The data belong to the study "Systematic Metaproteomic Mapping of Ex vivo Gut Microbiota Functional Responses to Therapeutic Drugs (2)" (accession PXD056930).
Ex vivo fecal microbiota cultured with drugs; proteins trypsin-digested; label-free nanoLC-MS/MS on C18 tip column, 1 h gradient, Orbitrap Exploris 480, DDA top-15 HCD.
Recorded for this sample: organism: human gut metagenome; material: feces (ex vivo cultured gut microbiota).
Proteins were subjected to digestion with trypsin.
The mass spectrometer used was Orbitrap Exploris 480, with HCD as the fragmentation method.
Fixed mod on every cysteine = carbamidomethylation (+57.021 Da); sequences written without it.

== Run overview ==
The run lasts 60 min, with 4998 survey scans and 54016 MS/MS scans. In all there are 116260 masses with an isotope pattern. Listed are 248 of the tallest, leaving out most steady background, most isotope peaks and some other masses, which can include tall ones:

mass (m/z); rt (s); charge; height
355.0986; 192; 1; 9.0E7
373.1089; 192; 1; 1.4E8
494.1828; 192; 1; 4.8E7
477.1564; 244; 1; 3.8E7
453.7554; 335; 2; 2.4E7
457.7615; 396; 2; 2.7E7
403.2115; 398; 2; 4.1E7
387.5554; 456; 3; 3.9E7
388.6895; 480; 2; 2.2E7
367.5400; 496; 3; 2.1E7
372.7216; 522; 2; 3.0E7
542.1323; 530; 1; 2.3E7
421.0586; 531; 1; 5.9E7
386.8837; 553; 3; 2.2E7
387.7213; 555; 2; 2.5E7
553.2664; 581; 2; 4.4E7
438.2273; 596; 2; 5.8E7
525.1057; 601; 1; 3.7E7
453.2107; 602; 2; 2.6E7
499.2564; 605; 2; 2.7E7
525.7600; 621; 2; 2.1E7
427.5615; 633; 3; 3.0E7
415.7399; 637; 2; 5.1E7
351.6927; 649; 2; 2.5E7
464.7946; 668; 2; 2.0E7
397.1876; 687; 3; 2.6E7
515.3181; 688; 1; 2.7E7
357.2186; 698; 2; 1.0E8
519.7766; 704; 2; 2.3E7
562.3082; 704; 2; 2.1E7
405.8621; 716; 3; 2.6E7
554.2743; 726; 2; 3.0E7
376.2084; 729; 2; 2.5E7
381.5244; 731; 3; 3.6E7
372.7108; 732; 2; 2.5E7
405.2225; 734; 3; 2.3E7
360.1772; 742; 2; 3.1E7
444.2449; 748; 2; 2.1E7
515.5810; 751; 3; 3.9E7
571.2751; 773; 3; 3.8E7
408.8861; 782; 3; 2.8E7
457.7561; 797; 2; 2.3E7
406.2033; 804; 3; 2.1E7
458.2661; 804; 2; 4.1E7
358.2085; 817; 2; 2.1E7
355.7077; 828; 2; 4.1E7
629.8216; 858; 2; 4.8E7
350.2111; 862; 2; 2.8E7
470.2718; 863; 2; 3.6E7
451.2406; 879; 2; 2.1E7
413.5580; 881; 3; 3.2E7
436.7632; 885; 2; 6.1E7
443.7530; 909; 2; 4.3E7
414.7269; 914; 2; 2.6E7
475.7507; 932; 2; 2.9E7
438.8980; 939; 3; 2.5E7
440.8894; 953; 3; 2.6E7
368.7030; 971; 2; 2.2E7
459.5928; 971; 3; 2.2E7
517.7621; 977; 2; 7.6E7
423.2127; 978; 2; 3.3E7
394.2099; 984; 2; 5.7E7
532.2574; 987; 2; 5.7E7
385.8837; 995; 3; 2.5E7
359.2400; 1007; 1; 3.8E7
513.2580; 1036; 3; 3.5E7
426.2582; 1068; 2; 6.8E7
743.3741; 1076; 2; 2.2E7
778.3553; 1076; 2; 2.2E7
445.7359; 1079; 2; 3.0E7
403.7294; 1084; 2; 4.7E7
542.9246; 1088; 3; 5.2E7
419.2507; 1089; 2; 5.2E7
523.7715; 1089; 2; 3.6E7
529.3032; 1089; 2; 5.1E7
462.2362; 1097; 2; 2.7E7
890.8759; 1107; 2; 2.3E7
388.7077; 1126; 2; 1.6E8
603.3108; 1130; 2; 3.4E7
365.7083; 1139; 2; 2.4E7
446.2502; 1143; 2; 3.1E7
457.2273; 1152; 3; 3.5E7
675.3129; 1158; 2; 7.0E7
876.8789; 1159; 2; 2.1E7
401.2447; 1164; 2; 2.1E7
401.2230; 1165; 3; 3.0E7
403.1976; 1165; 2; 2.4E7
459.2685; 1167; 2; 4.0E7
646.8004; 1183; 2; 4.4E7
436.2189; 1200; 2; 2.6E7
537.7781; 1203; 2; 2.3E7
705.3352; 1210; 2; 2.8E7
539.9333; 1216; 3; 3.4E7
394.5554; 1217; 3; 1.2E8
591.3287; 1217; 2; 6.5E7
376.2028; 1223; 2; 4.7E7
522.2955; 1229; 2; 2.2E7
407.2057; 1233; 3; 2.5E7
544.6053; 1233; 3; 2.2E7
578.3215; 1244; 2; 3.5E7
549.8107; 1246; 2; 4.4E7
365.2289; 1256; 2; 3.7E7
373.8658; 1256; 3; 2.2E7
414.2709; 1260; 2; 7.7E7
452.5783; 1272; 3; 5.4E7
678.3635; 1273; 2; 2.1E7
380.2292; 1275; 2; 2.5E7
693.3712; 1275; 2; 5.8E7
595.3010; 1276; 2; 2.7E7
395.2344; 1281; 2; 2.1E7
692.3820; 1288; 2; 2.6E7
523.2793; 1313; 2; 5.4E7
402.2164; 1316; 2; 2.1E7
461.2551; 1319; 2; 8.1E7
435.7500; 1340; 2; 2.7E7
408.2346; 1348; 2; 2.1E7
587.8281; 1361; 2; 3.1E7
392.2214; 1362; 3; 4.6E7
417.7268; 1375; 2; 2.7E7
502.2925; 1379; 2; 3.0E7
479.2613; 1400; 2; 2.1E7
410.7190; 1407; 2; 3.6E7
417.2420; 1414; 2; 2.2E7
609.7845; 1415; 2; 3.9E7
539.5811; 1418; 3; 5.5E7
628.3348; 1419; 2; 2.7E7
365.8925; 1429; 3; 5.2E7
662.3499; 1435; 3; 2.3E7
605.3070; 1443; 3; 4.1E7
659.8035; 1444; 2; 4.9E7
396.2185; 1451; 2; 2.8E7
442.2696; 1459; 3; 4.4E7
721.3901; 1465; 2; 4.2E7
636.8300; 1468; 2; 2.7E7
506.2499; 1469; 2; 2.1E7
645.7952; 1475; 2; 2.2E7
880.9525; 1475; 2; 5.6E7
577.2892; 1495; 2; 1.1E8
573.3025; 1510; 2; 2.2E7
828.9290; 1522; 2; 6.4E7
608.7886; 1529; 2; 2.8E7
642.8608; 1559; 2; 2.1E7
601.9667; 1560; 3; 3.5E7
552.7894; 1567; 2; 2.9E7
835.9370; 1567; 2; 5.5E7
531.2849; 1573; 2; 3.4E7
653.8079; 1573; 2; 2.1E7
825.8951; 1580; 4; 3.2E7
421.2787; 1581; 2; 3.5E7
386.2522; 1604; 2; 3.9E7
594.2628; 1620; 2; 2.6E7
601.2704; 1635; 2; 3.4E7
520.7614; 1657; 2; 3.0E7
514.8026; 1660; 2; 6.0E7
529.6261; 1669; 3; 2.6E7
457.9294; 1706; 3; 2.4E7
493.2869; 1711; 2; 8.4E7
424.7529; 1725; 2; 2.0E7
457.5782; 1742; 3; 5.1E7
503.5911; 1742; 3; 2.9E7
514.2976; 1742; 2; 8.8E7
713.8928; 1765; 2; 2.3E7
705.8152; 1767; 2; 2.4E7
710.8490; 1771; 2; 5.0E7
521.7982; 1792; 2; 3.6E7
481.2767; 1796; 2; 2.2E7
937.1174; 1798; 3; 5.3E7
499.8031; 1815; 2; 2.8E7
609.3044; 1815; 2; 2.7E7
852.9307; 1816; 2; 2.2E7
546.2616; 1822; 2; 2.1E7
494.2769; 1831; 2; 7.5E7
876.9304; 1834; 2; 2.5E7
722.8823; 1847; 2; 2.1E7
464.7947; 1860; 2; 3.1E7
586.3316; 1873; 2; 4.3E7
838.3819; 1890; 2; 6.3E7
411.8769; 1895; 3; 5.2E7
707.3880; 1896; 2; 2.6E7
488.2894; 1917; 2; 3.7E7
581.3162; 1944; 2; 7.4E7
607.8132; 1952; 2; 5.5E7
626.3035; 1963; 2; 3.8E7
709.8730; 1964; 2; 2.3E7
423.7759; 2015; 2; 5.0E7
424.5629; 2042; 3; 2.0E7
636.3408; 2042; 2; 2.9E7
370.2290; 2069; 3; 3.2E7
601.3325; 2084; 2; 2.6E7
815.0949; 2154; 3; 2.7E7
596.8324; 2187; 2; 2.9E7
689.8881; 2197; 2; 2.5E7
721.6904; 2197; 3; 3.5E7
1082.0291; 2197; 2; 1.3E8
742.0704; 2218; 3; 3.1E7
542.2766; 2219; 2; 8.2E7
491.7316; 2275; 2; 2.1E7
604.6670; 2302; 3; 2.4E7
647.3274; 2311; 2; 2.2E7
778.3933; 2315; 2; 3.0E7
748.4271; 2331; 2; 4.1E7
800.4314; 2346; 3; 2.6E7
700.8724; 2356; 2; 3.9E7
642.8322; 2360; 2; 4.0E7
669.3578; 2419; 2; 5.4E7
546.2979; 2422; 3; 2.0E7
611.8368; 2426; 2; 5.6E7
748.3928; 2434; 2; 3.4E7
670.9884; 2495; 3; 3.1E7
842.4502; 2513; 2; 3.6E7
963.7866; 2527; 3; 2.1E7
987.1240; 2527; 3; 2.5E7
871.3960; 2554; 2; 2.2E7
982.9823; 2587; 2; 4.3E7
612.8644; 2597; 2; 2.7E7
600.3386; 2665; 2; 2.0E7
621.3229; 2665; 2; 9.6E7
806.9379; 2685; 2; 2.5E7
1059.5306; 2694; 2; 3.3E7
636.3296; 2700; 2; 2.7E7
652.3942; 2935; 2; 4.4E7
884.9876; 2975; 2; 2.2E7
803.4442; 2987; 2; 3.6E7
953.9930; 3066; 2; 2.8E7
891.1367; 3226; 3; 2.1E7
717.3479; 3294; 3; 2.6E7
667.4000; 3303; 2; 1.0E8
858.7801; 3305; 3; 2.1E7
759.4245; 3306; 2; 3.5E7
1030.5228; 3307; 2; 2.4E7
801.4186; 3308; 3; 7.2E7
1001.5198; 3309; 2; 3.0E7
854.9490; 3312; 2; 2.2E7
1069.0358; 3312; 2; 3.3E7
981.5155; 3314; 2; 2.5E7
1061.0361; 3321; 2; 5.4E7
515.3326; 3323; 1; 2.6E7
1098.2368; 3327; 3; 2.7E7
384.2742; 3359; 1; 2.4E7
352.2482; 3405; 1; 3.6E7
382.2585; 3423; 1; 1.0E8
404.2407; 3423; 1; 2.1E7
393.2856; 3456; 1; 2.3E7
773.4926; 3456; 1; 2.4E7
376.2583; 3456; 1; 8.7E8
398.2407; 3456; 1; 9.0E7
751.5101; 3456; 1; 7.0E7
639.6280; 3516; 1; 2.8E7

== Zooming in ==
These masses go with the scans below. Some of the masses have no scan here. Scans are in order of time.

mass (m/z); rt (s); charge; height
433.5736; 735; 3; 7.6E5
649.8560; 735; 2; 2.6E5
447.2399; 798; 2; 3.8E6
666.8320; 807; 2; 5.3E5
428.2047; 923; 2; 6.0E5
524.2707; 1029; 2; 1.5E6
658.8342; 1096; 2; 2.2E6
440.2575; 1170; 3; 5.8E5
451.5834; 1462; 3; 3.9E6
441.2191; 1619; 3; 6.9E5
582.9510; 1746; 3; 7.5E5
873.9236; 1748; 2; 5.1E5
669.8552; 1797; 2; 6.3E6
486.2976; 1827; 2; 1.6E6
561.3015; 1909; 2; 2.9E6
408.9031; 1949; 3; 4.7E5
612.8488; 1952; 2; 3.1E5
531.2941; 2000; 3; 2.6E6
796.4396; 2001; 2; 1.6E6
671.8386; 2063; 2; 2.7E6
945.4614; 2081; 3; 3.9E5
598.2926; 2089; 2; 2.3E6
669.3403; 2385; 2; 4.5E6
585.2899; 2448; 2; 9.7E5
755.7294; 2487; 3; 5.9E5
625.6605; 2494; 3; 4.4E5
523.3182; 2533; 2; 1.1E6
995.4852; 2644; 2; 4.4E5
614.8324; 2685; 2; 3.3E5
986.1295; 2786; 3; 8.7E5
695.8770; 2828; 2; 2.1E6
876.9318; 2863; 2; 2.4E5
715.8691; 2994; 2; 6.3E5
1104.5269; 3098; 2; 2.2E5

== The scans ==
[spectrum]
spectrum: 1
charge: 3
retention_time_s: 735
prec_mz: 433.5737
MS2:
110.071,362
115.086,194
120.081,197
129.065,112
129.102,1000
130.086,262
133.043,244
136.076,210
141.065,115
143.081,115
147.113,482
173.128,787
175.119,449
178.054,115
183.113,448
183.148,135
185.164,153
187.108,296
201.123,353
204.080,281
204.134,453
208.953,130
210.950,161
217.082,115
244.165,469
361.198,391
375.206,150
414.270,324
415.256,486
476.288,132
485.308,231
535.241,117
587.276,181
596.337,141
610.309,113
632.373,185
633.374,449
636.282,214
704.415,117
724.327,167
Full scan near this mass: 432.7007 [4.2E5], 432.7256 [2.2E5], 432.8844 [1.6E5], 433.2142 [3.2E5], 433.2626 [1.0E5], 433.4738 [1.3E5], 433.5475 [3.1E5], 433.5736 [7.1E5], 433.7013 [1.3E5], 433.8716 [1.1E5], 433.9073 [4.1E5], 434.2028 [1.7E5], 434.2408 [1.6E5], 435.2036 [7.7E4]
Shortlist:
1. TDKAGNVQAPIGK: almost certain
Peak identities: 129.102 (y1-H2O) | 130.086 (y1-NH3) | 147.113 (y1) | 187.108 (y2-NH3) | 204.134 (y2) | 217.082 (b2) | 414.270 (y4) | 485.308 (y5) | 587.276 (b6) | 596.337 (y6-NH3)

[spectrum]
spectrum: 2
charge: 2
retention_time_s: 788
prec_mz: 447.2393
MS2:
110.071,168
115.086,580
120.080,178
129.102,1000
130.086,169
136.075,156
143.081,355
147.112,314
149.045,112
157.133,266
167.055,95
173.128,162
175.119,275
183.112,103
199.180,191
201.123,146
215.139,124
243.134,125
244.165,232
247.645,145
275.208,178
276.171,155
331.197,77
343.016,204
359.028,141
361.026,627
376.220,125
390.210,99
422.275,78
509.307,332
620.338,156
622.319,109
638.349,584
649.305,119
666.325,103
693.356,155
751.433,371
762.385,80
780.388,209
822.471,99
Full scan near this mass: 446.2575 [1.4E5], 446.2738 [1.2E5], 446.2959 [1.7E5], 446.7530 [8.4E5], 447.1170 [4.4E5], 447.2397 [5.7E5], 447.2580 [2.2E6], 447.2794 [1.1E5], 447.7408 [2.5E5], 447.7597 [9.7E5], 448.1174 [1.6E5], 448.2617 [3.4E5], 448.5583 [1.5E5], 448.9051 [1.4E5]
Shortlist:
1. LSAGYASPK: almost certain
Peak identities: 129.102 (y1-H2O) | 130.086 (y1-NH3) | 136.075 (Imm-Y) | 147.112 (y1) | 173.128 (a2) | 183.112 (b2-H2O) | 201.123 (b2) | 244.165 (y2) | 331.197 (y3) | 622.319 (y6) | 693.356 (y7) | 780.388 (y8)

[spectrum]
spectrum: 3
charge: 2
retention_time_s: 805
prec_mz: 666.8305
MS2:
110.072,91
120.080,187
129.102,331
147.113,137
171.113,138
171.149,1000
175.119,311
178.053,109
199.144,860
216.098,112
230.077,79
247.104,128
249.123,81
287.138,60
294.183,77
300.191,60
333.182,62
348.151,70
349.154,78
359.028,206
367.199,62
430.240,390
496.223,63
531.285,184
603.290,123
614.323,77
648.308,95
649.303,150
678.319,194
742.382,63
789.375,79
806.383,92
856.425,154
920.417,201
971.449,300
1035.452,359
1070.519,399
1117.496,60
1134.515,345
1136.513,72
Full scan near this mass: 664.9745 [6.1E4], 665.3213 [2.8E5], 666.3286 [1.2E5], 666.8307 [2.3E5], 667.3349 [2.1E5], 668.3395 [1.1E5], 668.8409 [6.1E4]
Shortlist:
1. VVVDNQM[Oxidation]TPSAR: almost certain
Peak identities: 171.149 (a2) | 175.119 (y1) | 199.144 (b2) | 230.077 (internal-DN) | 333.182 (y3) | 430.240 (y4) | 531.285 (y5) | 614.323 (y6-CH4SO) | 678.319 (y6) | 742.382 (y7-CH4SO) | 806.383 (y7) | 856.425 (y8-CH4SO) | 920.417 (y8) | 971.449 (y9-CH4SO) | 1035.452 (y9) | 1070.519 (y10-CH4SO) | 1117.496 (y10-NH3) | 1134.515 (y10)

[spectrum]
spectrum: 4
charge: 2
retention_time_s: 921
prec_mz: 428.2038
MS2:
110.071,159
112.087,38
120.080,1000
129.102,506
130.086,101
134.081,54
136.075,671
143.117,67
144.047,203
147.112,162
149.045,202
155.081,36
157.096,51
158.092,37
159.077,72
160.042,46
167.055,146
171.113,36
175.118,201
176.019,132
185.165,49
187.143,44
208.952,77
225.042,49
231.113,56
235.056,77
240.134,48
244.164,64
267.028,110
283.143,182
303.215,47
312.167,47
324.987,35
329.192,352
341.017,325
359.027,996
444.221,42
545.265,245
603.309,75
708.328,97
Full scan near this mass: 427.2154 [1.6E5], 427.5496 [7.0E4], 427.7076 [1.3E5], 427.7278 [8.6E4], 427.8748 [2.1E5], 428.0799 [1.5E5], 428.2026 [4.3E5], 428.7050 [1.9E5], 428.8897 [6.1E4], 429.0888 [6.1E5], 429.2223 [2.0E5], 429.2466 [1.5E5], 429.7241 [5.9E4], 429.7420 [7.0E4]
Shortlist:
1. FYTDGPR: almost certain
Peak identities: 112.087 (Imm-R-NH3) | 120.080 (Imm-F) | 136.075 (Imm-Y) | 155.081 (internal-GP) | 158.092 (y1-NH3) | 175.118 (y1) | 283.143 (a2) | 312.167 (y3-NH3) | 329.192 (y3) | 444.221 (y4) | 545.265 (y5) | 708.328 (y6)

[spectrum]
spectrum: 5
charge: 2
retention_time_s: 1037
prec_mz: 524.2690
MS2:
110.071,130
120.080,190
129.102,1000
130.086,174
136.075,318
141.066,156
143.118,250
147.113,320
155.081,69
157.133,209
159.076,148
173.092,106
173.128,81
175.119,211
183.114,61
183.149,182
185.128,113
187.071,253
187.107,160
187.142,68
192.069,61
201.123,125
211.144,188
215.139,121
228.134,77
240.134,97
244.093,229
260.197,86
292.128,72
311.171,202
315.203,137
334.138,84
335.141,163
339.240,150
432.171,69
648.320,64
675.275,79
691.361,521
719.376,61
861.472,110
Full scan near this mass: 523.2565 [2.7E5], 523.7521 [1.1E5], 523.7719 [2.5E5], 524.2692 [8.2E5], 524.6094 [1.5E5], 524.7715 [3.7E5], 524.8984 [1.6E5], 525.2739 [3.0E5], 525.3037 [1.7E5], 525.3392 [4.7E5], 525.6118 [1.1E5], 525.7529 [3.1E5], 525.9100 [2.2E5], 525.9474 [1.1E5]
Shortlist:
1. ADGIGSTDAIK: almost certain
Peak identities: 129.102 (y1-H2O) | 130.086 (y1-NH3) | 147.113 (y1) | 159.076 (a2) | 187.071 (b2) | 228.134 (internal-GIG) | 244.093 (b3) | 260.197 (y2) | 691.361 (y7) | 861.472 (y9)

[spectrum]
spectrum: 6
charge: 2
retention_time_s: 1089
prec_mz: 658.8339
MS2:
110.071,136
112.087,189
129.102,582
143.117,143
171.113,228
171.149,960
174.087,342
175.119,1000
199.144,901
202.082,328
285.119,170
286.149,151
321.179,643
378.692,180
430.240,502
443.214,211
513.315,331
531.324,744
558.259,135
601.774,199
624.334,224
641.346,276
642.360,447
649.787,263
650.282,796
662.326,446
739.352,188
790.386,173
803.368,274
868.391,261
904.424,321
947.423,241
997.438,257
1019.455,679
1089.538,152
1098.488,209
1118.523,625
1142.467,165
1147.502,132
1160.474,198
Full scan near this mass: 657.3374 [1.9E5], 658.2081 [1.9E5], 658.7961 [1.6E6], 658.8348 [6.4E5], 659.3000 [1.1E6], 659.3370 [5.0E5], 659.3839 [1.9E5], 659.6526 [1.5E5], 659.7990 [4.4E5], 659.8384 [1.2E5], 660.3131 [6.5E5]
Relative to scan 3, this peptide measures about 15.99 Da lighter. Shared peaks include that scan's b2, y1 and y4. Shifted by that mass: that scan's y6 to 662.326, y7 to 790.386, y8 to 904.424, y9 to 1019.455, y10 to 1118.523.
Shortlist:
1. VVVDNQMTPSAR: almost certain
Peak identities: 112.087 (Imm-R-NH3) | 171.149 (a2) | 175.119 (y1) | 199.144 (b2) | 430.240 (y4) | 662.326 (y6) | 790.386 (y7) | 904.424 (y8) | 1019.455 (y9) | 1118.523 (y10)

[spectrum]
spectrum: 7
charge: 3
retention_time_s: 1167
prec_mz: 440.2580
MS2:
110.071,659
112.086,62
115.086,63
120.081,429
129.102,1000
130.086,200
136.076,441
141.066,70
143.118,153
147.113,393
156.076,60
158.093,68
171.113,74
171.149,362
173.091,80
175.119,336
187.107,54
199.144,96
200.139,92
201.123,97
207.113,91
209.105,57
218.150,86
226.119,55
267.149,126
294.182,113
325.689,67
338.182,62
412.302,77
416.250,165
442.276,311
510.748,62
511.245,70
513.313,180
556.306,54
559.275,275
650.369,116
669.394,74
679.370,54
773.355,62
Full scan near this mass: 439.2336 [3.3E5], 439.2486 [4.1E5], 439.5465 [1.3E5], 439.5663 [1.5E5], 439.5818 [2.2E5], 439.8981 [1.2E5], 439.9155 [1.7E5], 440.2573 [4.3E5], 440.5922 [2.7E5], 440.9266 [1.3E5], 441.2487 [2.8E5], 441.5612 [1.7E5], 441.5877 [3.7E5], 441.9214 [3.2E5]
Shortlist:
1. ADKAGIIHAPIGR: highly likely
Peak identities: 110.071 (Imm-H) | 112.086 (Imm-R-NH3) | 158.093 (y1-NH3) | 175.119 (y1) | 325.689 (y6++) | 442.276 (y4) | 513.313 (y5) | 556.306 (b6) | 650.369 (y6) | 669.394 (b7)

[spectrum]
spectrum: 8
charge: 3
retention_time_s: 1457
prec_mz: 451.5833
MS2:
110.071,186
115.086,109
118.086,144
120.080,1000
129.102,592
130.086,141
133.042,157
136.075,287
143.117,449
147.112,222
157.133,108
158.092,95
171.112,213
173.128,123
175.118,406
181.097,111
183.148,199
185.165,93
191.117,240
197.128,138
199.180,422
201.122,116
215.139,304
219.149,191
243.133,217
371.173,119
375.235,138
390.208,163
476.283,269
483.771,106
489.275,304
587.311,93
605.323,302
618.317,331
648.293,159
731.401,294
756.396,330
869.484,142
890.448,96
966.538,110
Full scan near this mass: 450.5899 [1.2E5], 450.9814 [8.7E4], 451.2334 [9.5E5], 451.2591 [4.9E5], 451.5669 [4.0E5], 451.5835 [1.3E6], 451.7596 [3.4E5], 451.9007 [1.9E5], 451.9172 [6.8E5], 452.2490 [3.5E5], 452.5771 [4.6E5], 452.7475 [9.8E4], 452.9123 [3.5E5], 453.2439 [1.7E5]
Shortlist:
1. KARVDDALHATR: about even
Peak identities: 110.071 (Imm-H) | 158.092 (y1-NH3) | 175.118 (y1) | 219.149 (b4-H2O++) | 756.396 (b7) | 869.484 (b8)

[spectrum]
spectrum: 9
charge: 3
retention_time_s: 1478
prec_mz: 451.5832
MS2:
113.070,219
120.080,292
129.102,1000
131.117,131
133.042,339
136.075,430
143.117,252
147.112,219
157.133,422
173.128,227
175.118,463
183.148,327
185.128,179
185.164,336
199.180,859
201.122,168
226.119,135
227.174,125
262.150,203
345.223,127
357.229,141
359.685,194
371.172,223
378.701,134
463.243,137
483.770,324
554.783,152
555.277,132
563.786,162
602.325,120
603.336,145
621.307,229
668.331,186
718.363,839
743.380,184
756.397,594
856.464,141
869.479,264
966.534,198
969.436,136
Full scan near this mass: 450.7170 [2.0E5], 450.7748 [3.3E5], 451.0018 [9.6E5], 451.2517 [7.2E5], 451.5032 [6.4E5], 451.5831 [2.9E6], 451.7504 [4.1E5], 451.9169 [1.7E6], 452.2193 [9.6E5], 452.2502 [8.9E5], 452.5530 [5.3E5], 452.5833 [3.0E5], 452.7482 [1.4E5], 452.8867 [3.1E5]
Shortlist:
1. KARVDDALHATR: less likely
Peak identities: 175.118 (y1) | 378.701 (b7++) | 668.331 (b6-NH3) | 756.397 (b7) | 869.479 (b8)

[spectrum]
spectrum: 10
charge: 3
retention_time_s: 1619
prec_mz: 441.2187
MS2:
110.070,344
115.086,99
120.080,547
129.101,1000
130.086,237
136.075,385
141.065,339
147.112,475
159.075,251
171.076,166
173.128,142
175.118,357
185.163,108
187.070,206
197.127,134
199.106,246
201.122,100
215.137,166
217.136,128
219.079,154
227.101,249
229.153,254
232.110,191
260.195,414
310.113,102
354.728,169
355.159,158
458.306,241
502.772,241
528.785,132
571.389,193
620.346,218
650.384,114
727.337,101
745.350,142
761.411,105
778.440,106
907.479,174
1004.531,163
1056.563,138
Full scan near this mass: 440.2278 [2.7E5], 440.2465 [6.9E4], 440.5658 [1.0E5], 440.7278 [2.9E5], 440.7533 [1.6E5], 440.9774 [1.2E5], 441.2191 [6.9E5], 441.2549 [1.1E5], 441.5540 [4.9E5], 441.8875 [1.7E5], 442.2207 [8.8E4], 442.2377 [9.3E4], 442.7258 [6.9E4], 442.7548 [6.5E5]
Shortlist:
1. ADMPEQFKDLK: almost certain
Peak identities: 120.080 (Imm-F) | 129.101 (y1-H2O) | 130.086 (y1-NH3) | 147.112 (y1) | 159.075 (a2) | 187.070 (b2) | 260.195 (y2) | 355.159 (internal-PEQ) | 502.772 (y8++) | 650.384 (y5) | 745.350 (internal-PEQFKD) | 761.411 (y6-NH3) | 778.440 (y6) | 907.479 (y7) | 1004.531 (y8)

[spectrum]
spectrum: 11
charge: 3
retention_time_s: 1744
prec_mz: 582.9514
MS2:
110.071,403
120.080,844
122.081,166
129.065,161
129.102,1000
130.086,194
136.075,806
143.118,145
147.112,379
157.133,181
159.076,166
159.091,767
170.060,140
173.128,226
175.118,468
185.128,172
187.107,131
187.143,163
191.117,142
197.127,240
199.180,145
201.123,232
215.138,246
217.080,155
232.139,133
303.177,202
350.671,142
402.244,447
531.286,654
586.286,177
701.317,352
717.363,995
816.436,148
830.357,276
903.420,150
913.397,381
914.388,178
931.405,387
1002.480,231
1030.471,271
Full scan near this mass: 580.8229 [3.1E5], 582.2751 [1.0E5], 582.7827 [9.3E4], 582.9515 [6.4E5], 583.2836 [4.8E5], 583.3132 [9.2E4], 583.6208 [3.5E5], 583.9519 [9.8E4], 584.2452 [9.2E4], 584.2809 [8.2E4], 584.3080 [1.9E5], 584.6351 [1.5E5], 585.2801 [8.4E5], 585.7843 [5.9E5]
Shortlist:
1. VRNTDDETVWEVAGR: almost certain
Peak identities: 120.080 (b2-NH3++) | 129.065 (internal-AG) | 159.091 (Imm-W) | 173.128 (internal-TV-CO) | 175.118 (y1) | 201.123 (internal-TV) | 217.080 (internal-TD) | 232.139 (y2) | 303.177 (y3) | 350.671 (y6-NH3++) | 402.244 (y4) | 531.286 (y5) | 586.286 (b5) | 701.317 (b6) | 717.363 (y6) | 816.436 (y7) | 830.357 (b7) | 913.397 (b8-H2O) | 914.388 (b8-NH3) | 931.405 (b8) | 1002.480 (a9) | 1030.471 (b9)

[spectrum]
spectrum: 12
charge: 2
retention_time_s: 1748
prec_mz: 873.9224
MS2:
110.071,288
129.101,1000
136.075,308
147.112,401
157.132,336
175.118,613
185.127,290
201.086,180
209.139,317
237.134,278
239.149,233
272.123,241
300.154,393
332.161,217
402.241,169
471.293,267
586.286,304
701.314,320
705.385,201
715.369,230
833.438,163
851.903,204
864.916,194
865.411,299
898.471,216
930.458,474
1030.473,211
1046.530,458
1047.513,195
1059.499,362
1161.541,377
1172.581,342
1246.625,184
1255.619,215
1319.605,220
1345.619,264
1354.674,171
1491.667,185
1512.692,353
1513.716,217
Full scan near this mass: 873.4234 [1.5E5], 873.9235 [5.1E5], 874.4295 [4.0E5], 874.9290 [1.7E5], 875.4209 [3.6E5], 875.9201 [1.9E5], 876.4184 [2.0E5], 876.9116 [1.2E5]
Same neutral mass as scan 11, at another charge and at about the same time. Recurring here: that scan's b5, b6, b9, y1 and y4.
Shortlist:
1. VRNTDDETVWEVAGR: highly likely
Peak identities: 175.118 (y1) | 239.149 (b2-NH3) | 300.154 (internal-EVA) | 402.241 (y4) | 586.286 (b5) | 701.314 (b6) | 864.916 (precursor-H2O++) | 865.411 (precursor-NH3++) | 1030.473 (b9) | 1046.530 (y9) | 1161.541 (y10) | 1345.619 (b11) | 1491.667 (y13)

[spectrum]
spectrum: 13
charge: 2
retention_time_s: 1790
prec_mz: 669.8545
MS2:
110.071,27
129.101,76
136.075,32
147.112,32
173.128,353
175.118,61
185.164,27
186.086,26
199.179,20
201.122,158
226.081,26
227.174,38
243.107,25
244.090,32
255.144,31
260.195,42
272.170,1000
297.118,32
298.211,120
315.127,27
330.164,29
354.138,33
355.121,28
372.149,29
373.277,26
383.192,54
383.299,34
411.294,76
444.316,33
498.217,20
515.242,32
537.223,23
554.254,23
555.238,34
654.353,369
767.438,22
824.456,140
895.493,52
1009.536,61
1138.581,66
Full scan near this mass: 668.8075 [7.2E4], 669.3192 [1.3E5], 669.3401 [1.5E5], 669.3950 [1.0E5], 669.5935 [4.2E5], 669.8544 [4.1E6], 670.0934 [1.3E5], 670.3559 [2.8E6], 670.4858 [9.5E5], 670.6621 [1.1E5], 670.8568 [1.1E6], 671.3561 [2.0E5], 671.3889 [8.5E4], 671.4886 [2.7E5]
Shortlist:
1. TVENAGIPGLDPR: almost certain
Peak identities: 173.128 (a2) | 175.118 (y1) | 186.086 (internal-NA) | 201.122 (b2) | 226.081 (internal-EN-H2O) | 243.107 (internal-NAG) | 244.090 (internal-EN) | 255.144 (y2-NH3) | 272.170 (y2) | 297.118 (internal-ENA-H2O) | 315.127 (internal-ENA) | 330.164 (b3) | 372.149 (internal-ENAG) | 383.192 (internal-PGLD) | 498.217 (b5-NH3) | 515.242 (b5) | 554.254 (b6-H2O) | 555.238 (b6-NH3) | 654.353 (y6) | 767.438 (y7) | 824.456 (y8) | 895.493 (y9) | 1009.536 (y10) | 1138.581 (y11)

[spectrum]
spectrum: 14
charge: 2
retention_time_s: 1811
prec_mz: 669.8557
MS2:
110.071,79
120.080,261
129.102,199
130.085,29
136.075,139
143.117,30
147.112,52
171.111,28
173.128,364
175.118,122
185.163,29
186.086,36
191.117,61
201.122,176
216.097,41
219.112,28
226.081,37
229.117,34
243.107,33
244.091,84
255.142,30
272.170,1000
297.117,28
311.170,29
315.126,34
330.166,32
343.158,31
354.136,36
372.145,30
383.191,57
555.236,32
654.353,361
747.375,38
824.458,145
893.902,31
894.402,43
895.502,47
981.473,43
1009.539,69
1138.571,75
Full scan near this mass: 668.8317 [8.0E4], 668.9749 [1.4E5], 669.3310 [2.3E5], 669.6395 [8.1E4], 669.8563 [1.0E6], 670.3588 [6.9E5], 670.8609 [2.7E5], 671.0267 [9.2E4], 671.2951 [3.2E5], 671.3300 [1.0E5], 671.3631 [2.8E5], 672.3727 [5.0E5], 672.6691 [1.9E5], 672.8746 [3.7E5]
Same precursor as scan 13 and at about the same time. The peaks in common include scan 13's b3, y1, y2, y6, y8, y9, y10 and y11.
Shortlist:
1. TVENAGIPGLDPR: almost certain
Peak identities: 143.117 (internal-GI-CO) | 171.111 (internal-GI) | 173.128 (a2) | 175.118 (y1) | 186.086 (internal-NA) | 201.122 (b2) | 216.097 (internal-EN-CO) | 226.081 (internal-EN-H2O) | 229.117 (internal-VE) | 243.107 (internal-NAG) | 244.091 (internal-EN) | 255.142 (y2-NH3) | 272.170 (y2) | 297.117 (internal-ENA-H2O) | 315.126 (internal-ENA) | 330.166 (b3) | 343.158 (internal-VEN) | 383.191 (internal-PGLD) | 555.236 (b6-NH3) | 654.353 (y6) | 824.458 (y8) | 895.502 (y9) | 1009.539 (y10) | 1138.571 (y11)

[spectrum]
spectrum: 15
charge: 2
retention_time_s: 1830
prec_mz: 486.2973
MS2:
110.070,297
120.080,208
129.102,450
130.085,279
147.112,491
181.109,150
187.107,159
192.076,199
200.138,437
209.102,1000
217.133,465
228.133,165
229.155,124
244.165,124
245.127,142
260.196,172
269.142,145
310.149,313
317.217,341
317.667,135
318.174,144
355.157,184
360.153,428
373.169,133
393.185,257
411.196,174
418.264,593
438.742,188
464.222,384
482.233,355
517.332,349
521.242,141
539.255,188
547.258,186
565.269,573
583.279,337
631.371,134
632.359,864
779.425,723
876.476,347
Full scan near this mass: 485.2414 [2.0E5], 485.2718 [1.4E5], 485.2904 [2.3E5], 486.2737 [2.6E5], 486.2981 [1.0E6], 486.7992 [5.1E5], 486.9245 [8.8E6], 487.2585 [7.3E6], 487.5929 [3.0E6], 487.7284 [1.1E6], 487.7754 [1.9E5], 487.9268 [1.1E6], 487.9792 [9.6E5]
Shortlist:
1. NLITIVGNK: about even
2. NIIKNELK: less likely
More than one peptide fits the precursor and some of the fragments.
Peak identities (first sequence): 129.102 (y1-H2O) | 130.085 (y1-NH3) | 147.112 (y1) | 200.138 (a2) | 228.133 (b2) | 318.174 (y3) | 631.371 (y6)

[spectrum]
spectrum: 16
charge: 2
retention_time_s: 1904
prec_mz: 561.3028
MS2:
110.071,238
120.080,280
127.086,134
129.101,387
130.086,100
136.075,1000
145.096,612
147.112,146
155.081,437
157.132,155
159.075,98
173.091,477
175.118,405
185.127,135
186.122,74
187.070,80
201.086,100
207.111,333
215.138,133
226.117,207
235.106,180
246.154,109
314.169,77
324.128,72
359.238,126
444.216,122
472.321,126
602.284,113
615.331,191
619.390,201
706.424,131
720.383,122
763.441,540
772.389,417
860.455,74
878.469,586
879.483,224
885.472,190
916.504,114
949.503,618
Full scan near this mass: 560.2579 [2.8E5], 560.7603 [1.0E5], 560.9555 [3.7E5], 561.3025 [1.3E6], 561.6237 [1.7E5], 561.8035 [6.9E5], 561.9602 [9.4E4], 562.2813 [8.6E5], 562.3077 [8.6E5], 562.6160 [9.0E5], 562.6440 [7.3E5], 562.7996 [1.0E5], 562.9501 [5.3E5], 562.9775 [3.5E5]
Shortlist:
1. ATADGSFLLAR: almost certain
Peak identities: 120.080 (Imm-F) | 145.096 (a2) | 155.081 (b2-H2O) | 157.132 (internal-LA-CO) | 159.075 (internal-AD-CO) | 173.091 (b2) | 175.118 (y1) | 185.127 (internal-LA) | 187.070 (internal-AD) | 226.117 (b3-H2O) | 246.154 (y2) | 359.238 (y3) | 472.321 (y4) | 619.390 (y5) | 706.424 (y6) | 763.441 (y7) | 860.455 (y8-H2O) | 878.469 (y8) | 949.503 (y9)
Probably co-isolated: YAEIADHLGLSAPGDR/3 at m/z 562.28, with 235.106 (b2) | 444.216 (y4) | 602.284 (y6) | 772.389 (y8) | 885.472 (y9)

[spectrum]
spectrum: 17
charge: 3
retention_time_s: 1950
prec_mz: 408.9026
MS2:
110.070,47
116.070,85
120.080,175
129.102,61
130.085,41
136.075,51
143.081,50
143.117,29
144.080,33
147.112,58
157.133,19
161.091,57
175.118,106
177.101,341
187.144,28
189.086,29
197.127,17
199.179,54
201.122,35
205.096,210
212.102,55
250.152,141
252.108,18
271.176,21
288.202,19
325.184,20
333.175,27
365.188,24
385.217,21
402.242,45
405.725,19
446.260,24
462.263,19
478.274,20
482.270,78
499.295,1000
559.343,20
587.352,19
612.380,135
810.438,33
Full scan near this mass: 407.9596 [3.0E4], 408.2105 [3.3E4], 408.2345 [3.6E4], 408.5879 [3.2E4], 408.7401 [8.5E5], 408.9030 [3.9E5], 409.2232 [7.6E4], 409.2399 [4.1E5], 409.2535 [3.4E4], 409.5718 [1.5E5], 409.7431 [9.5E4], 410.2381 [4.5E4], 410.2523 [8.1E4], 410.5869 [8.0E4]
Shortlist:
1. STLINHLIGEK: highly likely
Peak identities: 110.070 (Imm-H) | 129.102 (y1-H2O) | 130.085 (y1-NH3) | 147.112 (y1) | 161.091 (a2) | 189.086 (b2) | 333.175 (y3) | 405.725 (y7++) | 446.260 (y4) | 462.263 (y8++) | 559.343 (y5) | 810.438 (y7)

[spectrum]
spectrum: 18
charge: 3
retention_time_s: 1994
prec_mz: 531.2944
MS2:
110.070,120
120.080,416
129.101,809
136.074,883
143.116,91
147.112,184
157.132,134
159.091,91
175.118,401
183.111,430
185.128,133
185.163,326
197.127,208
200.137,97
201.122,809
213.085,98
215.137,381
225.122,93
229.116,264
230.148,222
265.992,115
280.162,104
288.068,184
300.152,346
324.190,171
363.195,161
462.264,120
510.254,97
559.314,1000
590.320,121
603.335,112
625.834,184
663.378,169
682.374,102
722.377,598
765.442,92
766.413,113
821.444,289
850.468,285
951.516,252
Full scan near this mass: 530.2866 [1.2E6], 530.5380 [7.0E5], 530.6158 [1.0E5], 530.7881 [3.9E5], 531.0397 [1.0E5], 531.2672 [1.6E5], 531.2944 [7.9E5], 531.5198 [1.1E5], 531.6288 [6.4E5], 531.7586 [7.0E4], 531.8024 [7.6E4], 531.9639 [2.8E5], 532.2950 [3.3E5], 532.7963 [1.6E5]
Shortlist:
1. EVLADLTKYPVSTR: almost certain
Peak identities: 136.074 (Imm-Y) | 157.132 (internal-LA-CO) | 175.118 (y1) | 185.128 (internal-LA) | 197.127 (internal-PV) | 201.122 (a2) | 215.137 (internal-LT) | 229.116 (b2) | 230.148 (internal-TK) | 280.162 (y5++) | 300.152 (internal-LAD) | 324.190 (b3-H2O) | 363.195 (y3) | 462.264 (y4) | 510.254 (b5-H2O) | 559.314 (y5) | 590.320 (y10++) | 625.834 (y11++) | 682.374 (y12++) | 722.377 (y6) | 850.468 (y7) | 951.516 (y8)

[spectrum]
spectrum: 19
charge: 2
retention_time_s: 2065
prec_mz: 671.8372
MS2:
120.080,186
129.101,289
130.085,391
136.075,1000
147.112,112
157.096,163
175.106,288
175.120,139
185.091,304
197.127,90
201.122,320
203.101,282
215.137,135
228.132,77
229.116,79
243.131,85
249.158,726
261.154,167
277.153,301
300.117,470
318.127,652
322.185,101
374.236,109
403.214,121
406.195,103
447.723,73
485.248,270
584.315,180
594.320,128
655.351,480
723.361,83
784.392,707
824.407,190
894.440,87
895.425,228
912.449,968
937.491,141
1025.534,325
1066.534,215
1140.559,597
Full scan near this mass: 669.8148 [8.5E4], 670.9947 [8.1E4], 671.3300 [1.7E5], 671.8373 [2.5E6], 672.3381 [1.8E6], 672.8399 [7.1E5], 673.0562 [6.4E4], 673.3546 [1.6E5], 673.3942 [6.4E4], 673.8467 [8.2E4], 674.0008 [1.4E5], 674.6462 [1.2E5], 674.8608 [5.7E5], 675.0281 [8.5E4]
Shortlist:
1. TTDIQEAVYFR: almost certain
Peak identities: 120.080 (Imm-F) | 136.075 (Imm-Y) | 175.106 (a2) | 175.120 (y1) | 185.091 (b2-H2O) | 201.122 (internal-DI-CO) | 203.101 (b2) | 229.116 (internal-DI) | 300.117 (b3-H2O) | 318.127 (b3) | 322.185 (y2) | 447.723 (y7-H2O++) | 485.248 (y3) | 584.315 (y4) | 655.351 (y5) | 784.392 (y6) | 894.440 (y7-H2O) | 895.425 (y7-NH3) | 912.449 (y7) | 1025.534 (y8) | 1140.559 (y9)

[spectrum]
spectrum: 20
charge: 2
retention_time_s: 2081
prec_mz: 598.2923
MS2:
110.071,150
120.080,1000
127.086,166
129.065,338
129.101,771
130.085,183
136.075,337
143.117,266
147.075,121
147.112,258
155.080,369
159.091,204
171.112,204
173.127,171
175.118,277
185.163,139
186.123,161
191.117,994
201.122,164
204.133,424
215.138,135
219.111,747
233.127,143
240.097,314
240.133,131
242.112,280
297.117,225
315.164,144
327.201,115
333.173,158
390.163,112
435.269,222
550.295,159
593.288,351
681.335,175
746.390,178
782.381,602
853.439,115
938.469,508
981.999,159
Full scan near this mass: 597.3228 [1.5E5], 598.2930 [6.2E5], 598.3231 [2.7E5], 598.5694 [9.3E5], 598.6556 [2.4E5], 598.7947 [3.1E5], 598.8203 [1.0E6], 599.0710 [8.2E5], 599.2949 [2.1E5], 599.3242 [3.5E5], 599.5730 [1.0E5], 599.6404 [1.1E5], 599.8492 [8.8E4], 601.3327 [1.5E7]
Shortlist:
1. EQGVTMDFIR: almost certain
Peak identities: 120.080 (Imm-F) | 175.118 (y1) | 240.097 (b2-H2O) | 297.117 (b3-H2O) | 435.269 (y3) | 550.295 (y4) | 681.335 (y5) | 782.381 (y6) | 938.469 (y8)

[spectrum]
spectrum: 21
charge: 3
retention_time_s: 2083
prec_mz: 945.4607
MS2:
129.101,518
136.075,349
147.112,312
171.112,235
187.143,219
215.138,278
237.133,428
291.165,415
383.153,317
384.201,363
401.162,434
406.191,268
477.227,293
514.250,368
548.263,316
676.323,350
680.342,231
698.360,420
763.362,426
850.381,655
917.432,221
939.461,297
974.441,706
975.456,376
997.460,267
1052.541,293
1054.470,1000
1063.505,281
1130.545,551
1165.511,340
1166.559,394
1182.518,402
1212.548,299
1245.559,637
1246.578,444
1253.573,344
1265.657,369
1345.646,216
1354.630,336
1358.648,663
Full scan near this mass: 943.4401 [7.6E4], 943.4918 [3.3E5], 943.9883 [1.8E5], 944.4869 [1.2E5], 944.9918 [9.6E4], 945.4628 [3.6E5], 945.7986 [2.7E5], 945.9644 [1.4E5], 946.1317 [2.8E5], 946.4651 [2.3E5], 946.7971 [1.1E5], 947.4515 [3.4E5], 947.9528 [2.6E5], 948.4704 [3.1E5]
Shortlist:
1. VHFVNTPSGLNVSQTAQGFSSGAAADSGK: almost certain
Peak identities: 129.101 (y1-H2O) | 147.112 (y1) | 171.112 (internal-GL) | 237.133 (b2) | 291.165 (y3) | 384.201 (b3) | 406.191 (y4) | 477.227 (y5) | 548.263 (y6) | 676.323 (y8) | 680.342 (b6-H2O) | 698.360 (b6) | 763.362 (y9) | 850.381 (y10) | 939.461 (b9) | 997.460 (y11) | 1052.541 (b10) | 1054.470 (y12) | 1165.511 (y13-NH3) | 1182.518 (y13) | 1253.573 (y14) | 1265.657 (b12) | 1354.630 (y15)

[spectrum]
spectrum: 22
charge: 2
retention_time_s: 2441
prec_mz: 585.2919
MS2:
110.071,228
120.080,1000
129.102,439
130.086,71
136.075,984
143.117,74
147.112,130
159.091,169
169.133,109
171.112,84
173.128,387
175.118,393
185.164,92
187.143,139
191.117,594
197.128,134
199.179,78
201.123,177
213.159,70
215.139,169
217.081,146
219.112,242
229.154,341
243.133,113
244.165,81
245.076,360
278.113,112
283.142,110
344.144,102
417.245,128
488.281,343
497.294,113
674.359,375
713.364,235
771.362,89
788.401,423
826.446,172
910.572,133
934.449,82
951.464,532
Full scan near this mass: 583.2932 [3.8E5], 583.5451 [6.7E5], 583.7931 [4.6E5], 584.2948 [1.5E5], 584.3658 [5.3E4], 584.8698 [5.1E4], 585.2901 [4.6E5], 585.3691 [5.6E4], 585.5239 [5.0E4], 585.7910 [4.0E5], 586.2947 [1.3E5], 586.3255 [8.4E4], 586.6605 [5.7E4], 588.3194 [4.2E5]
Shortlist:
1. AFYNWALER: almost certain
Peak identities: 120.080 (Imm-F) | 136.075 (Imm-Y) | 159.091 (Imm-W) | 175.118 (y1) | 191.117 (a2) | 215.139 (internal-LE-CO) | 219.112 (b2) | 243.133 (internal-LE) | 278.113 (internal-YN) | 417.245 (y3) | 488.281 (y4) | 674.359 (y5) | 788.401 (y6) | 951.464 (y7)

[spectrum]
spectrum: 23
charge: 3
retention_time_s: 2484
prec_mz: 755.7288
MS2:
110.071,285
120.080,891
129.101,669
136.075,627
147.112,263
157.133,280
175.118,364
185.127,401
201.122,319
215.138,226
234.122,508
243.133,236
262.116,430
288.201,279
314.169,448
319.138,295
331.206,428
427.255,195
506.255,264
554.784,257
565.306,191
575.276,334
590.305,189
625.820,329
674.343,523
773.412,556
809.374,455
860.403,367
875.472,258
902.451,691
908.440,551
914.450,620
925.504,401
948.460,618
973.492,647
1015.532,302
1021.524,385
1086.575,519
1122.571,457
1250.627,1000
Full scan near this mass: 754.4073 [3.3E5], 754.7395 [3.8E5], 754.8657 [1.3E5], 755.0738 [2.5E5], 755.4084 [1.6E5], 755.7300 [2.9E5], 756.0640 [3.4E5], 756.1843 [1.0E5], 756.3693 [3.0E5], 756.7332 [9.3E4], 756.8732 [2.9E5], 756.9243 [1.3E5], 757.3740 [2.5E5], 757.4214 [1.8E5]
Shortlist:
1. SELLRGEEPPAAIEVVEDGVR: almost certain
Peak identities: 175.118 (y1) | 314.169 (internal-AIE) | 331.206 (y3) | 506.255 (b9++) | 554.784 (b10++) | 575.276 (y5) | 590.305 (b11++) | 625.820 (b12++) | 674.343 (y6) | 773.412 (y7) | 902.451 (y8) | 914.450 (b8) | 1015.532 (y9) | 1086.575 (y10) | 1250.627 (b12)

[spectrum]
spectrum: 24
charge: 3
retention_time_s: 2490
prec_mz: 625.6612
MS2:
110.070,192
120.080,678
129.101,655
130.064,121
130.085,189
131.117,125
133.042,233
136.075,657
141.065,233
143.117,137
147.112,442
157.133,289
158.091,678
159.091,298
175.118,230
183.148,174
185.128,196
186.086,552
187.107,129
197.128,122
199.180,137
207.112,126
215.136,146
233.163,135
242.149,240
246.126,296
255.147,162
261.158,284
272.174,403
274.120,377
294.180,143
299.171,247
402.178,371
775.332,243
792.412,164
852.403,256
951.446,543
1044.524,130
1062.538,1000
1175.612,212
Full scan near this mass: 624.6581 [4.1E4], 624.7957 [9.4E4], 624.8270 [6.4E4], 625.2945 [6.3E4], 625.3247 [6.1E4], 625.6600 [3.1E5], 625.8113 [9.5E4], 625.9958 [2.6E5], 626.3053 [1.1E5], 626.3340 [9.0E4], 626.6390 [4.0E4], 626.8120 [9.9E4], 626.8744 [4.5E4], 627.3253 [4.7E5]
Shortlist: unidentified

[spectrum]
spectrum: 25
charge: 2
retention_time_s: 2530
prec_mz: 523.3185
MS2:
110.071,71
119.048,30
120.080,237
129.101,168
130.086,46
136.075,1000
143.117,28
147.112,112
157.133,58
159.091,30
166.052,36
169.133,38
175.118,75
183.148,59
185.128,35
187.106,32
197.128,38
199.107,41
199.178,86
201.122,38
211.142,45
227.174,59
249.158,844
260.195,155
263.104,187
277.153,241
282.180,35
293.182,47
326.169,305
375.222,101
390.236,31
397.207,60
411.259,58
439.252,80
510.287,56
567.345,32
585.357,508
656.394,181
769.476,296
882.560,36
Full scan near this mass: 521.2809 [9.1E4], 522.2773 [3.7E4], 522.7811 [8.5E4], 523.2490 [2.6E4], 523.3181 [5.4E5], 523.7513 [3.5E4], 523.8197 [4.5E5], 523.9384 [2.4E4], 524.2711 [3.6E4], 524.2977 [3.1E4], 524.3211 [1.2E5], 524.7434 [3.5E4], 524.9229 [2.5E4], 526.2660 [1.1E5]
Shortlist:
1. YILAPLDLK: almost certain
Peak identities: 129.101 (y1-H2O) | 130.086 (y1-NH3) | 136.075 (Imm-Y) | 147.112 (y1) | 157.133 (internal-LA-CO) | 183.148 (internal-PL-CO) | 185.128 (internal-LA) | 199.178 (internal-IL-CO) | 211.142 (internal-PL) | 227.174 (internal-IL) | 249.158 (a2) | 260.195 (y2) | 277.153 (b2) | 282.180 (internal-LAP) | 293.182 (y5++) | 326.169 (internal-PLD) | 375.222 (y3) | 390.236 (b3) | 397.207 (internal-APLD) | 439.252 (internal-PLDL) | 567.345 (y5-H2O) | 585.357 (y5) | 656.394 (y6) | 769.476 (y7) | 882.560 (y8)

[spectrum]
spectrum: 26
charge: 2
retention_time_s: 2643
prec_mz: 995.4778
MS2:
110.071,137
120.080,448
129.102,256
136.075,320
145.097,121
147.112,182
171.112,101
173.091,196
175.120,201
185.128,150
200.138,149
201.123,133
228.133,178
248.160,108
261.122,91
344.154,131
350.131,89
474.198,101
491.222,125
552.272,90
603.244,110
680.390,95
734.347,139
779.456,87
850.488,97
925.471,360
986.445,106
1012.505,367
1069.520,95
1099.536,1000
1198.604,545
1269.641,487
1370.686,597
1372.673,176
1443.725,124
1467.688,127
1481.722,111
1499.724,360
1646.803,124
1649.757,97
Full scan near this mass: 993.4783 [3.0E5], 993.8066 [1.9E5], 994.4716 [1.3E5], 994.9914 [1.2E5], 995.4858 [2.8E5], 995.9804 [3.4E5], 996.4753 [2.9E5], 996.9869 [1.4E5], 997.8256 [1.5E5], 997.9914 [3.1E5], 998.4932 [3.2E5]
Shortlist:
1. TAGNFETAVSSPYLETFR: almost certain
Peak identities: 120.080 (Imm-F) | 136.075 (Imm-Y) | 145.097 (a2) | 171.112 (internal-AV) | 173.091 (b2) | 175.120 (y1) | 261.122 (internal-PY) | 344.154 (b4) | 474.198 (b5-NH3) | 491.222 (b5) | 552.272 (y4) | 603.244 (b6-NH3) | 925.471 (y7) | 1012.505 (y8) | 1099.536 (y9) | 1198.604 (y10) | 1269.641 (y11) | 1370.686 (y12) | 1481.722 (y13-H2O) | 1499.724 (y13) | 1646.803 (y14)

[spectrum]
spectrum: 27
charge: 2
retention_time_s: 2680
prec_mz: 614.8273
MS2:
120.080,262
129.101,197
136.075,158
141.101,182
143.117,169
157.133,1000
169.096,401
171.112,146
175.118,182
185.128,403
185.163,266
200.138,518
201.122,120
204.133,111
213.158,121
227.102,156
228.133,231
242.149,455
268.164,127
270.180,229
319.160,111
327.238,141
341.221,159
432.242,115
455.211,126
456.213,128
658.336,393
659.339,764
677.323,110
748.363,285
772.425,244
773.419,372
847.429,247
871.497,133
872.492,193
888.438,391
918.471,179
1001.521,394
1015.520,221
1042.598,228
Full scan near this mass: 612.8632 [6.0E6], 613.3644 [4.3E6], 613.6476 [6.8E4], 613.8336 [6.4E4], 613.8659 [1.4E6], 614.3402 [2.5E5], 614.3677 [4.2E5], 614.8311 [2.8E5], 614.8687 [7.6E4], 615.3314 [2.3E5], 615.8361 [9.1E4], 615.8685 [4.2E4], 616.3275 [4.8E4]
Shortlist:
1. NLLDEAVELGR: highly likely
Peak identities: 175.118 (y1) | 200.138 (a2) | 228.133 (b2) | 773.419 (y7) | 888.438 (y8) | 1001.521 (y9)
Probably co-isolated: VLPAVAMLEER/2 at m/z 614.34, with 213.158 (b2) | 677.323 (y5) | 748.363 (y6) | 847.429 (y7) | 918.471 (y8) | 1015.520 (y9)

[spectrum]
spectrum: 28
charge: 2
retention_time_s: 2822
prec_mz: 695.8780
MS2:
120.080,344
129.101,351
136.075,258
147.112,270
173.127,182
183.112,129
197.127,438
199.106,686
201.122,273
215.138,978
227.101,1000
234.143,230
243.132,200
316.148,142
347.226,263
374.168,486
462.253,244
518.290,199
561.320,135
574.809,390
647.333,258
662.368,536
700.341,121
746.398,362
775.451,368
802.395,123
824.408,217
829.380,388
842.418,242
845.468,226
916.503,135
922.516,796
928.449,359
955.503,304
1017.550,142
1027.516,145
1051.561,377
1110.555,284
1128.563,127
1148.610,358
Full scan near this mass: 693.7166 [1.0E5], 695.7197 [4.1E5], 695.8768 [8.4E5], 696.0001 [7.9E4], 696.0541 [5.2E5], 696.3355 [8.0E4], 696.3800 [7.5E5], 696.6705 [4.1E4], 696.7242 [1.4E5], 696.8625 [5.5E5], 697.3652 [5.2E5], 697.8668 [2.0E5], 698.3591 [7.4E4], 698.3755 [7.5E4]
Shortlist:
1. ELPEFITVDLSK: almost certain
Peak identities: 120.080 (Imm-F) | 129.101 (y1-H2O) | 147.112 (y1) | 173.127 (internal-TV-CO) | 183.112 (internal-TV-H2O) | 199.106 (internal-PE-CO) | 201.122 (internal-TV) | 215.138 (a2) | 227.101 (internal-PE) | 234.143 (y2) | 243.132 (b2) | 316.148 (internal-TVD) | 347.226 (y3) | 374.168 (internal-PEF) | 462.253 (y4) | 561.320 (y5) | 574.809 (y10++) | 662.368 (y6) | 775.451 (y7) | 922.516 (y8) | 1051.561 (y9) | 1148.610 (y10)
Probably co-isolated: VPTPTGSTTILTAVVEGNVTK/3 at m/z 695.72, with 197.127 (b2) | 518.290 (y5) | 647.333 (y6) | 746.398 (y7) | 842.418 (b9) | 845.468 (y8) | 916.503 (y9) | 955.503 (b10) | 1017.550 (y10)

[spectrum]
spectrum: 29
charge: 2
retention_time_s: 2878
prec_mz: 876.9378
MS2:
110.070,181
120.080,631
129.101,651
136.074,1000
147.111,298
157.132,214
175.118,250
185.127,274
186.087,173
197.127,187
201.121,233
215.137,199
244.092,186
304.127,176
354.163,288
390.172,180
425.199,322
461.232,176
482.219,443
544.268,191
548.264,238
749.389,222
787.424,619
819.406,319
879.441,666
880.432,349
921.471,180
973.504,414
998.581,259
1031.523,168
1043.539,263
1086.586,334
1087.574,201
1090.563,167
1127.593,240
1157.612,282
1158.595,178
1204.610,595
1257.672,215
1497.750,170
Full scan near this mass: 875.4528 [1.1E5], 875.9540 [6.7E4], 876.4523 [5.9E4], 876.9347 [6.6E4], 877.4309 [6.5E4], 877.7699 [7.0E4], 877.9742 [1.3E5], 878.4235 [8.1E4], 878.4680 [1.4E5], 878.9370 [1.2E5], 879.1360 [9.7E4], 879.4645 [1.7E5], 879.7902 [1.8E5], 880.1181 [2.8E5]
Shortlist: unidentified

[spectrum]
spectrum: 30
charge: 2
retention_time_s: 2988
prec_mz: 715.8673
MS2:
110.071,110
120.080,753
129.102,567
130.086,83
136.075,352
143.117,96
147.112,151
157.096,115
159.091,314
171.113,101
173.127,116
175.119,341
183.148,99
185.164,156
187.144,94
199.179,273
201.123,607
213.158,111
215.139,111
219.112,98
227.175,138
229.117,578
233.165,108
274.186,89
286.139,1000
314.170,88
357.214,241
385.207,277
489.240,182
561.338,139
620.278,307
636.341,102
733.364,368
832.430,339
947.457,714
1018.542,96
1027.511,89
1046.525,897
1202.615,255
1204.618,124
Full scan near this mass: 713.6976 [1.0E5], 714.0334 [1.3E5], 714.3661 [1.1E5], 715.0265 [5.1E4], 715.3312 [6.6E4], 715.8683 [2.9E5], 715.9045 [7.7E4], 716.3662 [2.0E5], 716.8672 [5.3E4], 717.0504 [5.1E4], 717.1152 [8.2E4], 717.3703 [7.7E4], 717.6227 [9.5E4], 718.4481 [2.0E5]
Shortlist:
1. DLGVVDVLMANER: almost certain
Peak identities: 129.102 (internal-GV-CO) | 143.117 (internal-LG-CO) | 157.096 (internal-GV) | 171.113 (internal-LG) | 175.119 (y1) | 185.164 (internal-VL-CO) | 201.123 (a2) | 213.158 (internal-VL) | 229.117 (b2) | 286.139 (b3) | 314.170 (internal-VVD) | 357.214 (a4) | 385.207 (b4) | 489.240 (y4) | 620.278 (y5) | 733.364 (y6) | 832.430 (y7) | 947.457 (y8) | 1046.525 (y9) | 1202.615 (y11)

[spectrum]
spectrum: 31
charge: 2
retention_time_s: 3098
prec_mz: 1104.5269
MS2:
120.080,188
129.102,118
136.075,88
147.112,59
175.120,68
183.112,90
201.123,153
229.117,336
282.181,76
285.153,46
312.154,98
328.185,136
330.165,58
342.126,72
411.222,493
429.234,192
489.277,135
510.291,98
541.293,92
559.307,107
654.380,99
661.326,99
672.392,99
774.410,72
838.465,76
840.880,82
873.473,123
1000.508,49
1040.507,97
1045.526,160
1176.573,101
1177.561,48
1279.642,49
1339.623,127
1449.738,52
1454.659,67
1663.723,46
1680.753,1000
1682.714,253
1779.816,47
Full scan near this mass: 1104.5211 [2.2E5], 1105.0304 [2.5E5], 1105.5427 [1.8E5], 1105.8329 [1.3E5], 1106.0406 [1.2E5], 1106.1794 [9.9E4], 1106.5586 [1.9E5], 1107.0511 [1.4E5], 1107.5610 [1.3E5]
Shortlist:
1. VEVTVPEDYMGDVIGDLNSR: almost certain
Peak identities: 136.075 (Imm-Y) | 175.120 (y1) | 201.123 (a2) | 229.117 (b2) | 312.154 (internal-EVT-H2O) | 328.185 (b3) | 330.165 (internal-EVT) | 342.126 (internal-PED) | 411.222 (b4-H2O) | 429.234 (b4) | 489.277 (y4) | 510.291 (b5-H2O) | 661.326 (y6) | 774.410 (y7) | 840.880 (y15++) | 873.473 (y8) | 1045.526 (y10) | 1176.573 (y11) | 1339.623 (y12) | 1454.659 (y13) | 1663.723 (y15-NH3) | 1680.753 (y15) | 1779.816 (y16)

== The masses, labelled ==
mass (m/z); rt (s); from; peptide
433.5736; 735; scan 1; TDKAGNVQAPIGK
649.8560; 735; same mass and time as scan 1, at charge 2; TDKAGNVQAPIGK
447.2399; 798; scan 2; LSAGYASPK
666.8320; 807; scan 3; VVVDNQM[Oxidation]TPSAR
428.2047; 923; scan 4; FYTDGPR
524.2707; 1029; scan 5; ADGIGSTDAIK
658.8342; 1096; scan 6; VVVDNQMTPSAR
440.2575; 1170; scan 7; ADKAGIIHAPIGR
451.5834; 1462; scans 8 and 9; KARVDDALHATR (uncertain)
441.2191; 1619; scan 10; ADMPEQFKDLK
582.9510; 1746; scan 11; VRNTDDETVWEVAGR
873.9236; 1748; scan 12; VRNTDDETVWEVAGR
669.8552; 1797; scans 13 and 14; TVENAGIPGLDPR
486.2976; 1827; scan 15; NLITIVGNK (only a guess)
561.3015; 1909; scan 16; ATADGSFLLAR
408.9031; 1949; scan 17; STLINHLIGEK
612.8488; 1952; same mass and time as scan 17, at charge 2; STLINHLIGEK
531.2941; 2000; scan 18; EVLADLTKYPVSTR
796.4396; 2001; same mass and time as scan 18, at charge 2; EVLADLTKYPVSTR
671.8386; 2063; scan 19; TTDIQEAVYFR
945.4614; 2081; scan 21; VHFVNTPSGLNVSQTAQGFSSGAAADSGK
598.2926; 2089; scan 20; EQGVTMDFIR
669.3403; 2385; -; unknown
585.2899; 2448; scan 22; AFYNWALER
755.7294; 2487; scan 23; SELLRGEEPPAAIEVVEDGVR
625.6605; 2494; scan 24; unknown
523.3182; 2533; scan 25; YILAPLDLK
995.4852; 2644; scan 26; TAGNFETAVSSPYLETFR
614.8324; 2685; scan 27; NLLDEAVELGR
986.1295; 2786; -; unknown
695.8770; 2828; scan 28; ELPEFITVDLSK
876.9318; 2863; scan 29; unknown
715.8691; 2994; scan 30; DLGVVDVLMANER
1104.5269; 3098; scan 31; VEVTVPEDYMGDVIGDLNSR